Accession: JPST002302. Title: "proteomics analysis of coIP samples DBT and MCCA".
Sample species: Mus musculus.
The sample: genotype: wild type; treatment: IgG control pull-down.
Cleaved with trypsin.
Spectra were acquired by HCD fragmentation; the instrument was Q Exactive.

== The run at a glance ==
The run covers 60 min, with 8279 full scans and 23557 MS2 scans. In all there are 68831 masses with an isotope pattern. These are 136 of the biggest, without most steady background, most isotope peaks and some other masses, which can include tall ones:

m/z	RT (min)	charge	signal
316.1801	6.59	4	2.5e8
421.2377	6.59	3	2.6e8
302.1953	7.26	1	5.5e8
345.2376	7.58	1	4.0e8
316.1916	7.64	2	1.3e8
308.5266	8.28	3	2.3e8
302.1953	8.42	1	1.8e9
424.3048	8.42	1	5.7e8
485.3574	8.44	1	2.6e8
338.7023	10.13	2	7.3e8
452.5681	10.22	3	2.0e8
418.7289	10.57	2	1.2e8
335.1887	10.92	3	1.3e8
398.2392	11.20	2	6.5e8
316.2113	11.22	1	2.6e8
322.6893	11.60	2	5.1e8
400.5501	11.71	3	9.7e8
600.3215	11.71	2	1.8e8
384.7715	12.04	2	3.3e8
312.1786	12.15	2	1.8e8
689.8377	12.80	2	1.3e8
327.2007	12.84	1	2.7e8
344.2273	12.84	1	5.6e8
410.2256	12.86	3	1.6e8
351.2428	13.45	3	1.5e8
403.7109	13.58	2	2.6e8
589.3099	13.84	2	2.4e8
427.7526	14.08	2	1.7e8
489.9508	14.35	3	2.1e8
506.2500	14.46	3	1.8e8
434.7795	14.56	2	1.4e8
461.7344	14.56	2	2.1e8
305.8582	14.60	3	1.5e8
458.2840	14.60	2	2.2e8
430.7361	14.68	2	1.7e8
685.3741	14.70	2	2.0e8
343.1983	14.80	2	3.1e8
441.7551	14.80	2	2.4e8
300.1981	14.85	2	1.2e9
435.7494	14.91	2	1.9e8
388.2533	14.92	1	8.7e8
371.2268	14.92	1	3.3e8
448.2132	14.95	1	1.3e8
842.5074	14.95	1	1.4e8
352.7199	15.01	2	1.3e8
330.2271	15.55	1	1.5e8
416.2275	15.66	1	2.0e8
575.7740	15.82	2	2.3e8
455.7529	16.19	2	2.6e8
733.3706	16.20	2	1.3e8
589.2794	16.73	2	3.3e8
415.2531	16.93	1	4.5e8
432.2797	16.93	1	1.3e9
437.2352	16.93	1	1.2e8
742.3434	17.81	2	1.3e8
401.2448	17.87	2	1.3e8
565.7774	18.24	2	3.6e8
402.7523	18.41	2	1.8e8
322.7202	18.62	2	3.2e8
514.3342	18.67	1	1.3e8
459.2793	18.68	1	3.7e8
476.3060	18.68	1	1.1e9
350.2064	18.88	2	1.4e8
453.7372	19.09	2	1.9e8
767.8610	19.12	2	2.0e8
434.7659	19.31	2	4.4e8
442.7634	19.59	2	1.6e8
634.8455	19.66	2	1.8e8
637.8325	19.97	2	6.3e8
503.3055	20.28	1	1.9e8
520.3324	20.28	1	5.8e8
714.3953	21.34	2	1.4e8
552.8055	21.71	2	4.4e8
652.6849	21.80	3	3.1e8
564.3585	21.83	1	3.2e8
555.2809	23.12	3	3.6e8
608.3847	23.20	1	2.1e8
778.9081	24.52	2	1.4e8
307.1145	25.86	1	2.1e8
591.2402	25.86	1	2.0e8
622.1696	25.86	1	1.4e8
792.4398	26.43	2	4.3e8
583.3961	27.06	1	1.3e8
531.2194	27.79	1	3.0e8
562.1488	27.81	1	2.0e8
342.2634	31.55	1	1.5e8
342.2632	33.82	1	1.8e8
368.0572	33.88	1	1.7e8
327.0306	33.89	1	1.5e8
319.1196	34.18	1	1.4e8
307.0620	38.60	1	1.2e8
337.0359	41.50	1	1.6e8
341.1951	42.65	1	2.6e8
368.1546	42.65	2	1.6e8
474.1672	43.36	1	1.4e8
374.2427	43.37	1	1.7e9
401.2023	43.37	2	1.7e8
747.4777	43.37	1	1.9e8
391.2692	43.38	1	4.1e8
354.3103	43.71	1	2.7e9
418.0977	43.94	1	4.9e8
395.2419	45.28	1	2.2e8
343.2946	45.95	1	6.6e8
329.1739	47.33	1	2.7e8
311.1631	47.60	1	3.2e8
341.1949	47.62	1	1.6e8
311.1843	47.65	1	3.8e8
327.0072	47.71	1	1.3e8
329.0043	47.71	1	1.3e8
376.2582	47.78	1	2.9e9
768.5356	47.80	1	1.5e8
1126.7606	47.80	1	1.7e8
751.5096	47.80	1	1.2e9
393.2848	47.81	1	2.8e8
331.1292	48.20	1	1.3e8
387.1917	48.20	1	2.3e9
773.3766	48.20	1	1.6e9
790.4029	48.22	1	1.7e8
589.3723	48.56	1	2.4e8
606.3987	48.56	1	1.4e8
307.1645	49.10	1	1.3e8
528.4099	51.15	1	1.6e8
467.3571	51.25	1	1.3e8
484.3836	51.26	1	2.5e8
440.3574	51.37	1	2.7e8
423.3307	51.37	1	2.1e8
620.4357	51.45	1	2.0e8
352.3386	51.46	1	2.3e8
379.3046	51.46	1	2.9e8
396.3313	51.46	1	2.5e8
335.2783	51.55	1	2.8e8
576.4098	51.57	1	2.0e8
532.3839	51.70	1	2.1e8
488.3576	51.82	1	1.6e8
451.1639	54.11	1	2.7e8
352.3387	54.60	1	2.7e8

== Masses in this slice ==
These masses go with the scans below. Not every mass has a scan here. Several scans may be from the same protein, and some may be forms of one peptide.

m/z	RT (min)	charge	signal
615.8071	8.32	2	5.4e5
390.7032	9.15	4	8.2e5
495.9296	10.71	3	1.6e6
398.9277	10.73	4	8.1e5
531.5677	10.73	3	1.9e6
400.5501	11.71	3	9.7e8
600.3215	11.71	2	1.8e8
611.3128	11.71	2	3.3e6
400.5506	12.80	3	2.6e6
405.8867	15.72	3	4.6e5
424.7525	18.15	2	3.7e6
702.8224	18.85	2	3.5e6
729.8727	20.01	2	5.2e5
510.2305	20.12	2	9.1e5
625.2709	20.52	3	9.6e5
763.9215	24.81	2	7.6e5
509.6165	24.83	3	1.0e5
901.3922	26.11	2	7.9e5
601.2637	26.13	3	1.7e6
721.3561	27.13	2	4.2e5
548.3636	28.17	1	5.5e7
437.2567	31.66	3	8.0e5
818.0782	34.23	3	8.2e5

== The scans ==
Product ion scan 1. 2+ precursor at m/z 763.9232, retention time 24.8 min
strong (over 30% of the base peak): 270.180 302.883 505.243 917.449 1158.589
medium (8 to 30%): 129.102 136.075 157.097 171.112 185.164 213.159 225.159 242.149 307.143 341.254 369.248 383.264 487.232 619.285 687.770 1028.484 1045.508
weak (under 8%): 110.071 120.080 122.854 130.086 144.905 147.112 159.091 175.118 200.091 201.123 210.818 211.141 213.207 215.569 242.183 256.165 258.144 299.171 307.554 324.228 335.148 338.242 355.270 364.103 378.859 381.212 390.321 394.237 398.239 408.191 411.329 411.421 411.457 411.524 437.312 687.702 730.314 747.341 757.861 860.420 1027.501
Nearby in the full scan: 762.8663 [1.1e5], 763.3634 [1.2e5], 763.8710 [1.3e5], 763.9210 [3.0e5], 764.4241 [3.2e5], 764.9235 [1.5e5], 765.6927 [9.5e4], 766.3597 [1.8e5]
Best hit: VGLVLQGLQNPTC[+57.0215]K (confidence 99%)
From: Ribonuclease inhibitor (Rnh1, Q91VI7)
Peaks accounted for: y1 at 147.112 | y2 at 307.143 | y3 at 408.191 | y4 at 505.243 | y5 at 619.285 | y6 at 747.341 | y7 at 860.420 | y8 at 917.449 | y9 at 1045.508 | y10 at 1158.589 | b2 at 157.097 | b3 at 270.180 | b4 at 369.248 | y1-NH3 at 130.086 | y4-H2O at 487.232 | y6-NH3 at 730.314 | y9-H2O at 1027.501 | y9-NH3 at 1028.484 | a2 at 129.102 | a3 at 242.183 | a4 at 341.254 | GL internal at 171.112 | LV-CO internal at 185.164 | LV internal at 213.159 | LQ internal at 242.149 | LQG internal at 299.171 | GLVL internal at 383.264 | VLQG internal at 398.239

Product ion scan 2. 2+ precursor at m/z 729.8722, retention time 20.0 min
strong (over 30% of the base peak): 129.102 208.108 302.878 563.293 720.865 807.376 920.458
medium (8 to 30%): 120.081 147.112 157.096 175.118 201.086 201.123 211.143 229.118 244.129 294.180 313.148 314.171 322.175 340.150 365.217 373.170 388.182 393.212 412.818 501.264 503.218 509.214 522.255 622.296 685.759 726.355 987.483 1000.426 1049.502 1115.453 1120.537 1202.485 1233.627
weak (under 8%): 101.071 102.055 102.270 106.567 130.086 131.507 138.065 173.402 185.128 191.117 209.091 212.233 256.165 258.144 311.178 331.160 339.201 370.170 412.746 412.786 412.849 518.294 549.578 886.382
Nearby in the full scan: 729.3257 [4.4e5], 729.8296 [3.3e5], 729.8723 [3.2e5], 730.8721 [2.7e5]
Best hit: QPIAEIGQIC[+57.0215]SSR (confidence 99%)
From: Cysteine desulfurase (Nfs1, Q9Z1J3)
Peaks accounted for: y1 at 175.118 | y4 at 509.214 | y5 at 622.296 | y7 at 807.376 | y8 at 920.458 | y9 at 1049.502 | y10 at 1120.537 | y11 at 1233.627 | b3 at 339.201 | b2-H2O at 208.108 | b2-NH3 at 209.091 | b3-NH3 at 322.175 | b4-NH3 at 393.212 | b5-NH3 at 522.255 | a1 at 101.071 | precursor-H2O^2 at 720.865 | IAE internal at 314.171 | immonium E at 102.055
Likely co-fragmented peptide: GVVSDNC[+57.0215]YPFSGR, charge 2, m/z 729.33; its peaks: b2 at 157.096 | b3 at 256.165 | y5 at 563.293 | y6 at 726.355 | y7 at 886.382 | y8 at 1000.426 | y9 at 1115.453 | y10 at 1202.485

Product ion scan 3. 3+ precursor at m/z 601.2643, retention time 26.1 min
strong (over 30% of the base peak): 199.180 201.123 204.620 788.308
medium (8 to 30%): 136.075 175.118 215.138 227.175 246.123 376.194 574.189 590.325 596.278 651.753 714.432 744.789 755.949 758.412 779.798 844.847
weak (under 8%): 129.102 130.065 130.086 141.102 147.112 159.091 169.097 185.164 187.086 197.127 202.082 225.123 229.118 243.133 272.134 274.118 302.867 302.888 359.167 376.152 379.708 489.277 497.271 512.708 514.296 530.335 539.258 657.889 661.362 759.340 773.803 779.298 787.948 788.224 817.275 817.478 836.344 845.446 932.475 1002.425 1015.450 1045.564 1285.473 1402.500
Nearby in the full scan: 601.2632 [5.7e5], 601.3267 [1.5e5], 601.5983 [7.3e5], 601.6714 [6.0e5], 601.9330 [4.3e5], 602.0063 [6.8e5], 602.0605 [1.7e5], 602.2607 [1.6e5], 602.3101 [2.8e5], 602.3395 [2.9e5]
Best hit: LISWYDNEYGYSNR with a sodium ion in place of a proton (+21.982 Da); the site is not settled (confidence 90%)
From: Glyceraldehyde-3-phosphate dehydrogenase (Gapdh, P16858)
Peaks accounted for: y1 at 175.118 | y3 at 376.194 | y4 at 539.258 | y5 at 596.278 | y6 at 759.340 | y8^2 at 512.708 | y10^2 at 651.753 | y11^2 at 744.789 | y12^2 at 788.308 | y13^2 at 844.847 | b2 at 227.175 | y2-NH3 at 272.134 | y3-NH3 at 359.167 | y10-NH3 at 1285.473 | y12-H2O^2 at 779.298 | y12-NH3^2 at 779.798 | y13-NH3^2 at 836.344 | a2 at 199.180 | IS internal at 201.123 | SN internal at 202.082 | SW-CO internal at 246.123 | SW internal at 274.118 | immonium Y at 136.075 | immonium W at 159.091

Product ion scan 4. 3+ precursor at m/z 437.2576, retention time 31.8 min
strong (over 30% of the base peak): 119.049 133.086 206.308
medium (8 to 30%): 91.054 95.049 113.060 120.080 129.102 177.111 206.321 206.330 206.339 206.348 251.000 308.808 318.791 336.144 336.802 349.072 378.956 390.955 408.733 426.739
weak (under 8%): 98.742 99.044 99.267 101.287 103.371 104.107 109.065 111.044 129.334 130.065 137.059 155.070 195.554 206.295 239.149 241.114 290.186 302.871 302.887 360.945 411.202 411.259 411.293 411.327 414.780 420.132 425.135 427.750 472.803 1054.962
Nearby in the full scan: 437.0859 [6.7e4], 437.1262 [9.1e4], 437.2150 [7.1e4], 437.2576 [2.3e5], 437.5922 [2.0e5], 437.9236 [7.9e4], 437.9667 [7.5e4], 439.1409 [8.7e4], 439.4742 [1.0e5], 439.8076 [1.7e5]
Best hit: none found

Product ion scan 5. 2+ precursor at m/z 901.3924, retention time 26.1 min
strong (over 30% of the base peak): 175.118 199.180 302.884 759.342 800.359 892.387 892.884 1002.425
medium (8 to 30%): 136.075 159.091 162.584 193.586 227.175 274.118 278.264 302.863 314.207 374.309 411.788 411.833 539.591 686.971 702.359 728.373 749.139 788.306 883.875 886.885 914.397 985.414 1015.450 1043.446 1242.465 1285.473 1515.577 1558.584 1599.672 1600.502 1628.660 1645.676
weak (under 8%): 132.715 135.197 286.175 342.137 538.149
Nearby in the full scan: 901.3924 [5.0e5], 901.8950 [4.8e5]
Best hit: LISWYDNEYGYSNR plus a sodium ion in place of a proton (+21.982 Da), site not determined (confidence 40%)
From: Glyceraldehyde-3-phosphate dehydrogenase (Gapdh, P16858), if the peptide is right
Peaks accounted for: y1 at 175.118 | y6 at 759.342 | y8 at 1002.425 | y12^2 at 788.306 | b2 at 227.175 | b3 at 314.207 | b6 at 800.359 | b7 at 914.397 | b8 at 1043.446 | y10-NH3 at 1285.473 | y12-NH3 at 1558.584 | a2 at 199.180 | a8 at 1015.450 | precursor-H2O^2 at 892.387 | precursor-NH3^2 at 892.884 | SW internal at 274.118 | immonium Y at 136.075 | immonium W at 159.091

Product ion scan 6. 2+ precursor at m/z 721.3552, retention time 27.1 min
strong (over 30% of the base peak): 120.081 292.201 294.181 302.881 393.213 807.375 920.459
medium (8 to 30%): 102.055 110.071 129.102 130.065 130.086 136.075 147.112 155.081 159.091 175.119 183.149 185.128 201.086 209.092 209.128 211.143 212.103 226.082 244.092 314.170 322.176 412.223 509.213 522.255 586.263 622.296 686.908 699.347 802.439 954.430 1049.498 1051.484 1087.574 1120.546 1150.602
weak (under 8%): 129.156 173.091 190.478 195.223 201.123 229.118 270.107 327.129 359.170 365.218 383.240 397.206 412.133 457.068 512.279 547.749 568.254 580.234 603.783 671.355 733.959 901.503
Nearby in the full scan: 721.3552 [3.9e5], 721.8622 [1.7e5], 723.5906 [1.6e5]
Against scan 2, this peptide measures about 17.03 Da lighter. Recurring here: that scan's y1, y4, y5, y7, y8, y9 and y10. Moved by the same mass: that scan's b3 to 322.176.
Best hit: [-17.0265]-QPIAEIGQIC[+57.0215]SSR (confidence 99%)
From: Cysteine desulfurase (Nfs1, Q9Z1J3)
Peaks accounted for: y1 at 175.119 | y4 at 509.213 | y5 at 622.296 | y7 at 807.375 | y8 at 920.459 | y9 at 1049.498 | y10 at 1120.546 | b2 at 209.092 | b3 at 322.176 | b4 at 393.213 | b5 at 522.255 | a3 at 294.181 | a4 at 365.218 | IAE internal at 314.170 | immonium E at 102.055

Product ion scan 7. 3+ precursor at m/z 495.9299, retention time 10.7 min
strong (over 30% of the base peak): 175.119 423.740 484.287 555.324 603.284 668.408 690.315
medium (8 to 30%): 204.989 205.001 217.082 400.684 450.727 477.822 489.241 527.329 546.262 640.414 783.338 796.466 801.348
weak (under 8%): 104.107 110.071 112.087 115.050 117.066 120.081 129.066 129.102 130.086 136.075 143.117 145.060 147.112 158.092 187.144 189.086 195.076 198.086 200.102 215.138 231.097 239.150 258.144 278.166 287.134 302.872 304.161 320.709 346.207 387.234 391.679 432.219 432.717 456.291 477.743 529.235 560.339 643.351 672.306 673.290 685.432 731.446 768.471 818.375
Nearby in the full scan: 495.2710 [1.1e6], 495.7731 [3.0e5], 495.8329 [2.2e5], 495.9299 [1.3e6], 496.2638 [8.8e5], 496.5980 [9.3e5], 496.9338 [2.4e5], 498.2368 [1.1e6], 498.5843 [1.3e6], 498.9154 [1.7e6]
Best hit: VRVEALQSGGGQER (confidence 99%)
From: Cysteine desulfurase (Nfs1, Q9Z1J3)
Peaks accounted for: y1 at 175.119 | y2 at 304.161 | y3 at 432.219 | y4 at 489.241 | y5 at 546.262 | y6 at 603.284 | y7 at 690.315 | y8 at 818.375 | b4 at 484.287 | b5 at 555.324 | b5^2 at 278.166 | b6 at 668.408 | b7 at 796.466 | y1-NH3 at 158.092 | y2-NH3 at 287.134 | y5-NH3 at 529.235 | y7-H2O at 672.306 | y7-NH3 at 673.290 | y8-NH3 at 801.348 | y8-H2O^2 at 400.684 | b2-NH3 at 239.150 | b2-NH3^2 at 120.081 | a4 at 456.291 | a5 at 527.329 | a6 at 640.414 | a7 at 768.471 | GG internal at 115.050 | SG-CO internal at 117.066 | SG internal at 145.060 | immonium R-NH3 at 112.087

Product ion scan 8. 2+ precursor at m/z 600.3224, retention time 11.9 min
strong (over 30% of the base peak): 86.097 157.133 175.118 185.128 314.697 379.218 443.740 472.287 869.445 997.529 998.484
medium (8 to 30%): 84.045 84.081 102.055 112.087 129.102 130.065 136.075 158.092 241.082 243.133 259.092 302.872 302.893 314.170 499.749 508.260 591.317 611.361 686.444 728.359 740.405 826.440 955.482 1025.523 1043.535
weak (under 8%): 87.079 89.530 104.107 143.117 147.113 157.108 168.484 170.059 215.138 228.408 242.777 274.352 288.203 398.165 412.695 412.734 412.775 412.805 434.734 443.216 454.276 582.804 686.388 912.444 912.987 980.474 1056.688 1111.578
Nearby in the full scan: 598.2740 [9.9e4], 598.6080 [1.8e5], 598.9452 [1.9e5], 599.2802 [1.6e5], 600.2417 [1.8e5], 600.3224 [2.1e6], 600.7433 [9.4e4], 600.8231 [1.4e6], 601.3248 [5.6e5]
Best hit: ALEEERPSLR (confidence 99%)
From: Ribonuclease inhibitor (Rnh1, Q91VI7)
Peaks accounted for: y1 at 175.118 | y2 at 288.203 | y4 at 472.287 | y5^2 at 314.697 | y6^2 at 379.218 | y7^2 at 443.740 | y8^2 at 508.260 | b2 at 185.128 | b3 at 314.170 | b4 at 443.216 | b6 at 728.359 | b8 at 912.444 | b9 at 1025.523 | y1-H2O at 157.108 | y1-NH3 at 158.092 | y4-H2O at 454.276 | y5-NH3 at 611.361 | y6-NH3 at 740.405 | y7-NH3 at 869.445 | y7-H2O^2 at 434.734 | y8-NH3 at 998.484 | y8-NH3^2 at 499.749 | y9-NH3 at 1111.578 | a2 at 157.133 | a9 at 997.529 | precursor-H2O^2 at 591.317 | LE-CO internal at 215.138 | EE-H2O internal at 241.082 | LE internal at 243.133 | EE internal at 259.092 | immonium E-H2O at 84.045 | immonium L/I at 86.097 | immonium E at 102.055 | immonium R-NH3 at 112.087

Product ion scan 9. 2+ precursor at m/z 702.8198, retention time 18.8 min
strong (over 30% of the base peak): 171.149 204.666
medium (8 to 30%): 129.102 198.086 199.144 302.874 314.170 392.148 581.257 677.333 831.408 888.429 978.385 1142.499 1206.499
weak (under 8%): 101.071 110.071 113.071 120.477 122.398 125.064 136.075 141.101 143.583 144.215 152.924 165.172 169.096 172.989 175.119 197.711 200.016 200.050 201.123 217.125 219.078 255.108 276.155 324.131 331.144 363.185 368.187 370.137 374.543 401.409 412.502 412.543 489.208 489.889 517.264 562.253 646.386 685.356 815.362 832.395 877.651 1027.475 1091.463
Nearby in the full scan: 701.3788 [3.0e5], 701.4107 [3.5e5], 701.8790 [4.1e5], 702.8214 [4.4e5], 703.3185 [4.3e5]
Best hit: VVDLM[+31.9898]AYM[+15.9949]ASKE (confidence 90%)
From: Glyceraldehyde-3-phosphate dehydrogenase (Gapdh, P16858)
Peaks accounted for: y2 at 276.155 | y3 at 363.185 | y5 at 581.257 | y7 at 815.362 | y8 at 978.385 | y9 at 1091.463 | y10 at 1206.499 | b2 at 199.144 | b3 at 314.170 | y5-CH4SO at 517.264 | y9-CH4SO at 1027.475 | y10-CH4SO at 1142.499 | a2 at 171.149 | DLM[+31.9898] internal at 392.148 | immonium Y at 136.075

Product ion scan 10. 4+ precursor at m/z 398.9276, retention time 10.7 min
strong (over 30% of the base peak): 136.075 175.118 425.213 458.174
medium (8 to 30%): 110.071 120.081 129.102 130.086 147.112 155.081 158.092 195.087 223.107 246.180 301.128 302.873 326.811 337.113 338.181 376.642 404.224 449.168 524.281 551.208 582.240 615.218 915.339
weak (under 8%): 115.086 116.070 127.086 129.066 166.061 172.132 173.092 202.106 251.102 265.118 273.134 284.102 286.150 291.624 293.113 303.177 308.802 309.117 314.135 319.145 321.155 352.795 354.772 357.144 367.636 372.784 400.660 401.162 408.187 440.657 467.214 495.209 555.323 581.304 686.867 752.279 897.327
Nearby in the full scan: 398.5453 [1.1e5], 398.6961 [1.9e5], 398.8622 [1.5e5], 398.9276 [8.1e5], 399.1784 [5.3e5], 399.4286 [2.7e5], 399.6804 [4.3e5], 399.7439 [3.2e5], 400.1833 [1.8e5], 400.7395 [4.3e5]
Best hit: YHGHSMSDPGVSYR (confidence 99%)
From: Pyruvate dehydrogenase E1 component subunit alpha, somatic form, mitochondrial (Pdha1, P35486)
Peaks accounted for: y1 at 175.118 | y2 at 338.181 | y3 at 425.213 | y4 at 524.281 | y5 at 581.304 | b2 at 301.128 | b4 at 495.209 | b5 at 582.240 | b5^2 at 291.624 | b6^2 at 357.144 | b7^2 at 400.660 | b8 at 915.339 | b8^2 at 458.174 | y1-NH3 at 158.092 | y2-NH3 at 321.155 | y3-NH3 at 408.187 | b8-H2O at 897.327 | b8-H2O^2 at 449.168 | a2 at 273.134 | a4 at 467.214 | PG-CO internal at 127.086 | PG internal at 155.081 | HG internal at 195.087 | SY-CO internal at 223.107 | SY internal at 251.102 | immonium H at 110.071 | immonium Y at 136.075

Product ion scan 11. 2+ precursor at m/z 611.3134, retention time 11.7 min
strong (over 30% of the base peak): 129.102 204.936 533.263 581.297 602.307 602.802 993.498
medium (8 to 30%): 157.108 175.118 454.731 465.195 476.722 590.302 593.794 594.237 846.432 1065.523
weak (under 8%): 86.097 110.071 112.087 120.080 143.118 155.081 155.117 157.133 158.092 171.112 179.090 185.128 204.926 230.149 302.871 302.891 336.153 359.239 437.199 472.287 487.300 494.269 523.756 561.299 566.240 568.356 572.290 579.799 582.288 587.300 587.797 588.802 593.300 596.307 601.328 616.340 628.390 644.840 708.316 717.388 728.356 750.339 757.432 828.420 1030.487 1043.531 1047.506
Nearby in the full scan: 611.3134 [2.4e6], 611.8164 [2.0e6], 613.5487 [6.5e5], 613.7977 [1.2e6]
Against scan 8, the neutral mass is about 21.98 Da heavier. Shared peaks include scan 8's b2, y1 and y4. Shifted by that mass: that scan's b3 to 336.153, b4 to 465.195, b6 to 750.339, b9 to 1047.506.
Best hit: ALEEERPSLR with a sodium ion in place of a proton (+21.982 Da); the site is not settled (confidence 75%)
From: Ribonuclease inhibitor (Rnh1, Q91VI7), if the peptide is right
Peaks accounted for: y1 at 175.118 | y4 at 472.287 | y5 at 628.390 | y6 at 757.432 | b2 at 185.128 | b3 at 336.153 | b4 at 465.195 | b5 at 594.237 | b6 at 750.339 | b9 at 1047.506 | y1-H2O at 157.108 | y1-NH3 at 158.092 | b9-NH3 at 1030.487 | a2 at 157.133 | a4 at 437.199 | a5 at 566.240 | precursor-H2O^2 at 602.307 | precursor-NH3^2 at 602.802 | immonium L/I at 86.097 | immonium R-NH3 at 112.087

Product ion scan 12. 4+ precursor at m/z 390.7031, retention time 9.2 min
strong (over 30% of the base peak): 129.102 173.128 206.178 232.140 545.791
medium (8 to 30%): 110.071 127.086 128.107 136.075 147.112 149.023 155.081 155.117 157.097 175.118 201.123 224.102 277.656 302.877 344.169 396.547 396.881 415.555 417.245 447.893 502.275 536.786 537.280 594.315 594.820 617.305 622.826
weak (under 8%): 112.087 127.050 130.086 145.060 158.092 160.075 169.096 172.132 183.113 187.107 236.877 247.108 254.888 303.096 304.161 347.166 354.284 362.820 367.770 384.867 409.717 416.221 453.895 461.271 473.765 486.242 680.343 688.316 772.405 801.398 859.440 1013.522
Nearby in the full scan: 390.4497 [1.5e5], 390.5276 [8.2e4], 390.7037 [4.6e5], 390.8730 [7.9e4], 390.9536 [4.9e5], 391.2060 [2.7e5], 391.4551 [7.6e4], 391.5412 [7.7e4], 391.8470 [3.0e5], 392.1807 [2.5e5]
Best hit: TVDGPSGKLW[+15.9949]RDGR (confidence 75%)
From: Glyceraldehyde-3-phosphate dehydrogenase (Gapdh, P16858), if the peptide is right
Peaks accounted for: y1 at 175.118 | y2 at 232.140 | y3 at 347.166 | y6^2 at 409.717 | y7^2 at 473.765 | y8^2 at 502.275 | y9^2 at 545.791 | y10^2 at 594.315 | y10^3 at 396.547 | y11^2 at 622.826 | y11^3 at 415.555 | y12^2 at 680.343 | y12^3 at 453.895 | b2 at 201.123 | y1-NH3 at 158.092 | y4-NH3 at 486.242 | y5-NH3 at 688.316 | y5-H2O^2 at 344.169 | y6-NH3 at 801.398 | y9-H2O^2 at 536.786 | y9-NH3^2 at 537.280 | b2-H2O at 183.113 | a2 at 173.128 | SG-H2O internal at 127.050 | GP-CO internal at 127.086 | SG internal at 145.060 | GP internal at 155.081 | immonium R-NH3 at 112.087 | y10^3 13C at 396.881 | y10^2 13C at 594.820

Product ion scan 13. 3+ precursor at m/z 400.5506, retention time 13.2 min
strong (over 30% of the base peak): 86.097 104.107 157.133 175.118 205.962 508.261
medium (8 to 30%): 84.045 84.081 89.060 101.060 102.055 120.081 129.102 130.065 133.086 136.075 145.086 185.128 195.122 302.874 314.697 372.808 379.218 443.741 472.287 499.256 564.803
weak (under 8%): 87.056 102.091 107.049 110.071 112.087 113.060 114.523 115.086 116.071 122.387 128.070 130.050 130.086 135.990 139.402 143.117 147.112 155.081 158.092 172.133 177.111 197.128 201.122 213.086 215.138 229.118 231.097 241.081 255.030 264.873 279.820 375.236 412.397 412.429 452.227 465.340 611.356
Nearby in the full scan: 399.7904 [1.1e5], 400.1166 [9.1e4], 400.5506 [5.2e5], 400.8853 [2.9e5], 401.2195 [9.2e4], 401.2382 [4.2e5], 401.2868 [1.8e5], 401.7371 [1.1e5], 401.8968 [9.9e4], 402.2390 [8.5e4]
Same neutral mass as scan 8, in a different charge state. The peaks in common include scan 8's b2, y1, y4, y5^2, y6^2, y7^2 and y8^2.
Best hit: ALEEERPSLR (confidence 99%)
From: Ribonuclease inhibitor (Rnh1, Q91VI7)
Peaks accounted for: y1 at 175.118 | y3 at 375.236 | y4 at 472.287 | y5^2 at 314.697 | y6^2 at 379.218 | y7^2 at 443.741 | y8^2 at 508.261 | y9^2 at 564.803 | b2 at 185.128 | y1-NH3 at 158.092 | y5-NH3 at 611.356 | y8-H2O^2 at 499.256 | a2 at 157.133 | SL internal at 201.122 | immonium E-H2O at 84.045 | immonium L/I at 86.097 | immonium E at 102.055 | immonium R-NH3 at 112.087

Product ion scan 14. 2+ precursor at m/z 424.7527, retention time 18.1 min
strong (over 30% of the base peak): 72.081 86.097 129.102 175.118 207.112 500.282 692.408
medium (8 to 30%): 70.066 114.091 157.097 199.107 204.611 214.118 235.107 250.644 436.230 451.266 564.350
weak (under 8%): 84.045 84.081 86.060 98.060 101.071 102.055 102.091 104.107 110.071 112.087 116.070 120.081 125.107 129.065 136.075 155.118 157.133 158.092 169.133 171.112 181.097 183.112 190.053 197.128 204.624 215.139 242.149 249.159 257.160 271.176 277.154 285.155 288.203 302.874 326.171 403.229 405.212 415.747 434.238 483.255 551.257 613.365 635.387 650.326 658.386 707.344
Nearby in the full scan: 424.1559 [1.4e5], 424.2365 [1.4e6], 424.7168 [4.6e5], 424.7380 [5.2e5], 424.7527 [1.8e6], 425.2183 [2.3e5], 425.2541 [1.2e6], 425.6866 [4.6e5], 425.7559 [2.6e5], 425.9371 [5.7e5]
Best hit: GVGAIYIR (confidence 99%)
From: Cysteine desulfurase (Nfs1, Q9Z1J3)
Peaks accounted for: y1 at 175.118 | y2 at 288.203 | y3 at 451.266 | y4 at 564.350 | y5 at 635.387 | y6 at 692.408 | b2 at 157.097 | b3 at 214.118 | b4 at 285.155 | y1-NH3 at 158.092 | y2-NH3 at 271.176 | y3-NH3 at 434.238 | a2 at 129.102 | a4 at 257.160 | precursor-H2O^2 at 415.747 | GA-CO internal at 101.071 | GA internal at 129.065 | GAI internal at 242.149 | IY-CO internal at 249.159 | IY internal at 277.154 | GAIY internal at 405.212 | immonium V at 72.081 | immonium L/I at 86.097 | immonium R-NH3 at 112.087 | immonium Y at 136.075

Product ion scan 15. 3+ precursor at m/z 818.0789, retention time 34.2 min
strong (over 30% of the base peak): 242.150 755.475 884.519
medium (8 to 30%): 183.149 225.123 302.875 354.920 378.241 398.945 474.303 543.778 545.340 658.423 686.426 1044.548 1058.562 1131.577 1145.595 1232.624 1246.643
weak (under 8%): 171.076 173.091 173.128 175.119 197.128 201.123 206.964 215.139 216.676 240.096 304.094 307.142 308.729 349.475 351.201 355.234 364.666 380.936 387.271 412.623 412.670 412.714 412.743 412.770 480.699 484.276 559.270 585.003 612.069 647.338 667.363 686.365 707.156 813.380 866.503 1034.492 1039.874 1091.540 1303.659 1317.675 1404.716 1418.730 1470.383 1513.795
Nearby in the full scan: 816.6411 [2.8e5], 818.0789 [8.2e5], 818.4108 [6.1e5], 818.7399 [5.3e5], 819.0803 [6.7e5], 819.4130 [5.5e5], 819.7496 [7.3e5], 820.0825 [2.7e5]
Best hit: LQLEYC[+57.0215]NLTATSC[+71.0371]EPLASVLR (confidence 90%)
From: Ribonuclease inhibitor (Rnh1, Q91VI7)
Peaks accounted for: y1 at 175.119 | y3 at 387.271 | y4 at 474.303 | y5 at 545.340 | y6 at 658.423 | y7 at 755.475 | y7^2 at 378.241 | y8 at 884.519 | y9 at 1058.562 | y10 at 1145.595 | y11 at 1246.643 | y12 at 1317.675 | y13 at 1418.730 | b2 at 242.150 | b3 at 355.234 | b4 at 484.276 | b5 at 647.338 | b8 at 1034.492 | y8-H2O at 866.503 | y14-H2O at 1513.795 | b2-NH3 at 225.123 | TA internal at 173.091 | LT-H2O internal at 197.128 | LT internal at 215.139 | C[+71.0371]E internal at 304.094

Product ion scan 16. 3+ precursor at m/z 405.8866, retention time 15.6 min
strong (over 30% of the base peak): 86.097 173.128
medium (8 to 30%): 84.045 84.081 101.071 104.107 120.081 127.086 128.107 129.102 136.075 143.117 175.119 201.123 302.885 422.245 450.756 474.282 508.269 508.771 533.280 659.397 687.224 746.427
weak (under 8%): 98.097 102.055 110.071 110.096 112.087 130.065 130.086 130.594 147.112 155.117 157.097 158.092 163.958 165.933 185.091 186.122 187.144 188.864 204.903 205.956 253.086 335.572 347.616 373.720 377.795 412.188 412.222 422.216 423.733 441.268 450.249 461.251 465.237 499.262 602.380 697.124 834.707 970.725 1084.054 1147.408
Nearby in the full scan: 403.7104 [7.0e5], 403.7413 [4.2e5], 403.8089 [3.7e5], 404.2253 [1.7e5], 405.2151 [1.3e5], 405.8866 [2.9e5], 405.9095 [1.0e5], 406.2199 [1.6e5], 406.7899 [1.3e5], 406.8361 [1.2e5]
Best hit: TVDGPSGKLWR (confidence 99%)
From: Glyceraldehyde-3-phosphate dehydrogenase (Gapdh, P16858)
Peaks accounted for: y1 at 175.119 | y3 at 474.282 | y4 at 602.380 | y5 at 659.397 | y6 at 746.427 | y6^2 at 373.720 | y7^2 at 422.245 | y8^2 at 450.756 | y9^2 at 508.269 | b2 at 201.123 | y1-NH3 at 158.092 | y9-H2O^2 at 499.262 | a2 at 173.128 | PS-CO internal at 157.097 | PS internal at 185.091 | GK internal at 186.122 | immonium K-NH3 at 84.081 | immonium L/I at 86.097 | immonium R-NH3 at 112.087 | y9^2 13C at 508.771

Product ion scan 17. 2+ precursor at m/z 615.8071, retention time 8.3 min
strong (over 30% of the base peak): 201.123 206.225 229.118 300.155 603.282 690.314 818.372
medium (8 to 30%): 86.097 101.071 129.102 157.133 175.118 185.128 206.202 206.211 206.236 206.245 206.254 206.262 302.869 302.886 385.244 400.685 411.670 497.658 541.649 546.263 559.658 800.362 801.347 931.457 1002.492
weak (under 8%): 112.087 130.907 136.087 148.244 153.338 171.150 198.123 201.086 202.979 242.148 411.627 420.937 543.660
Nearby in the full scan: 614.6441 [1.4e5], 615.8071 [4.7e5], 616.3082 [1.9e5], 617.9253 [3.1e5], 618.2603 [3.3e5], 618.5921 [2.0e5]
Compared with scan 7, this peptide measures about 255.17 Da lighter. Recurring here: that scan's y1, y5, y6, y7 and y8. Shifted by that mass: scan 7's b4 to 229.118 (b2 here), b5 to 300.155 (b3 here).
Best hit: VEALQSGGGQER (confidence 99%)
From: Cysteine desulfurase (Nfs1, Q9Z1J3)
Peaks accounted for: y1 at 175.118 | y5 at 546.263 | y6 at 603.282 | y7 at 690.314 | y8 at 818.372 | y9 at 931.457 | y10 at 1002.492 | b2 at 229.118 | b3 at 300.155 | y8-H2O at 800.362 | y8-NH3 at 801.347 | y8-H2O^2 at 400.685 | a2 at 201.123 | AL-CO internal at 157.133 | AL internal at 185.128 | EA internal at 201.086 | LQ internal at 242.148 | immonium L/I at 86.097 | immonium Q at 101.071 | immonium R-NH3 at 112.087

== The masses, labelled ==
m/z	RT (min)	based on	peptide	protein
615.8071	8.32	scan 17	VEALQSGGGQER	Nfs1
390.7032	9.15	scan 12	TVDGPSGKLW[+15.9949]RDGR (uncertain)	Gapdh, if the peptide is right
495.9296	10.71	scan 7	VRVEALQSGGGQER	Nfs1
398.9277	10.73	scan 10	YHGHSMSDPGVSYR	Pdha1
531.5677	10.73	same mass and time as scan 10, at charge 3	YHGHSMSDPGVSYR	Pdha1
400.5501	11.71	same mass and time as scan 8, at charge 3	ALEEERPSLR	Rnh1
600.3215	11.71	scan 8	ALEEERPSLR	Rnh1
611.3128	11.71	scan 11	ALEEERPSLR and a sodium ion in place of a proton (+21.982 Da), position not fixed by the fragments (uncertain)	Rnh1, if the peptide is right
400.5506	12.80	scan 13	ALEEERPSLR	Rnh1
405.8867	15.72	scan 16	TVDGPSGKLWR	Gapdh
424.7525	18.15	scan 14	GVGAIYIR	Nfs1
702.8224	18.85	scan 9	VVDLM[+31.9898]AYM[+15.9949]ASKE	Gapdh
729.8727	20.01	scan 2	QPIAEIGQIC[+57.0215]SSR	Nfs1
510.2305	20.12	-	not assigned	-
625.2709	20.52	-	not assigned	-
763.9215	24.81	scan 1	VGLVLQGLQNPTC[+57.0215]K	Rnh1
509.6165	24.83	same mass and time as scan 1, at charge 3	VGLVLQGLQNPTC[+57.0215]K	Rnh1
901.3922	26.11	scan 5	LISWYDNEYGYSNR with a sodium ion in place of a proton (+21.982 Da) (unlocalised) (only a guess)	Gapdh, if the peptide is right
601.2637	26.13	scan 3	LISWYDNEYGYSNR and a sodium ion in place of a proton (+21.982 Da), position not fixed by the fragments	Gapdh
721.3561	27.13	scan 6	[-17.0265]-QPIAEIGQIC[+57.0215]SSR	Nfs1
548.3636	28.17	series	probably a PEG-type polymer or detergent, in a series 44.026 Da apart in neutral mass	-
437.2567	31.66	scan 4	not assigned	-
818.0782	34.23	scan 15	LQLEYC[+57.0215]NLTATSC[+71.0371]EPLASVLR	Rnh1

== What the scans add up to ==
- Scans 1, 8, 13 and 15: 3 peptides of Ribonuclease inhibitor (Rnh1, Q91VI7). These scans cover residues 68-81, 142-162 and 444-453 of its 456 residues. Scan 11 may belong here too.
- Scans 2, 6, 7, 14 and 17: 4 peptides of Cysteine desulfurase (Nfs1, Q9Z1J3). These scans cover residues 215-227, 266-273 and 278-291 of its 459 residues.
- Scans 3, 9 and 16: 3 peptides of Glyceraldehyde-3-phosphate dehydrogenase (Gapdh, P16858). These scans cover residues 185-195 and 308-333 of its 333 residues. Scans 5 and 12 may belong here too.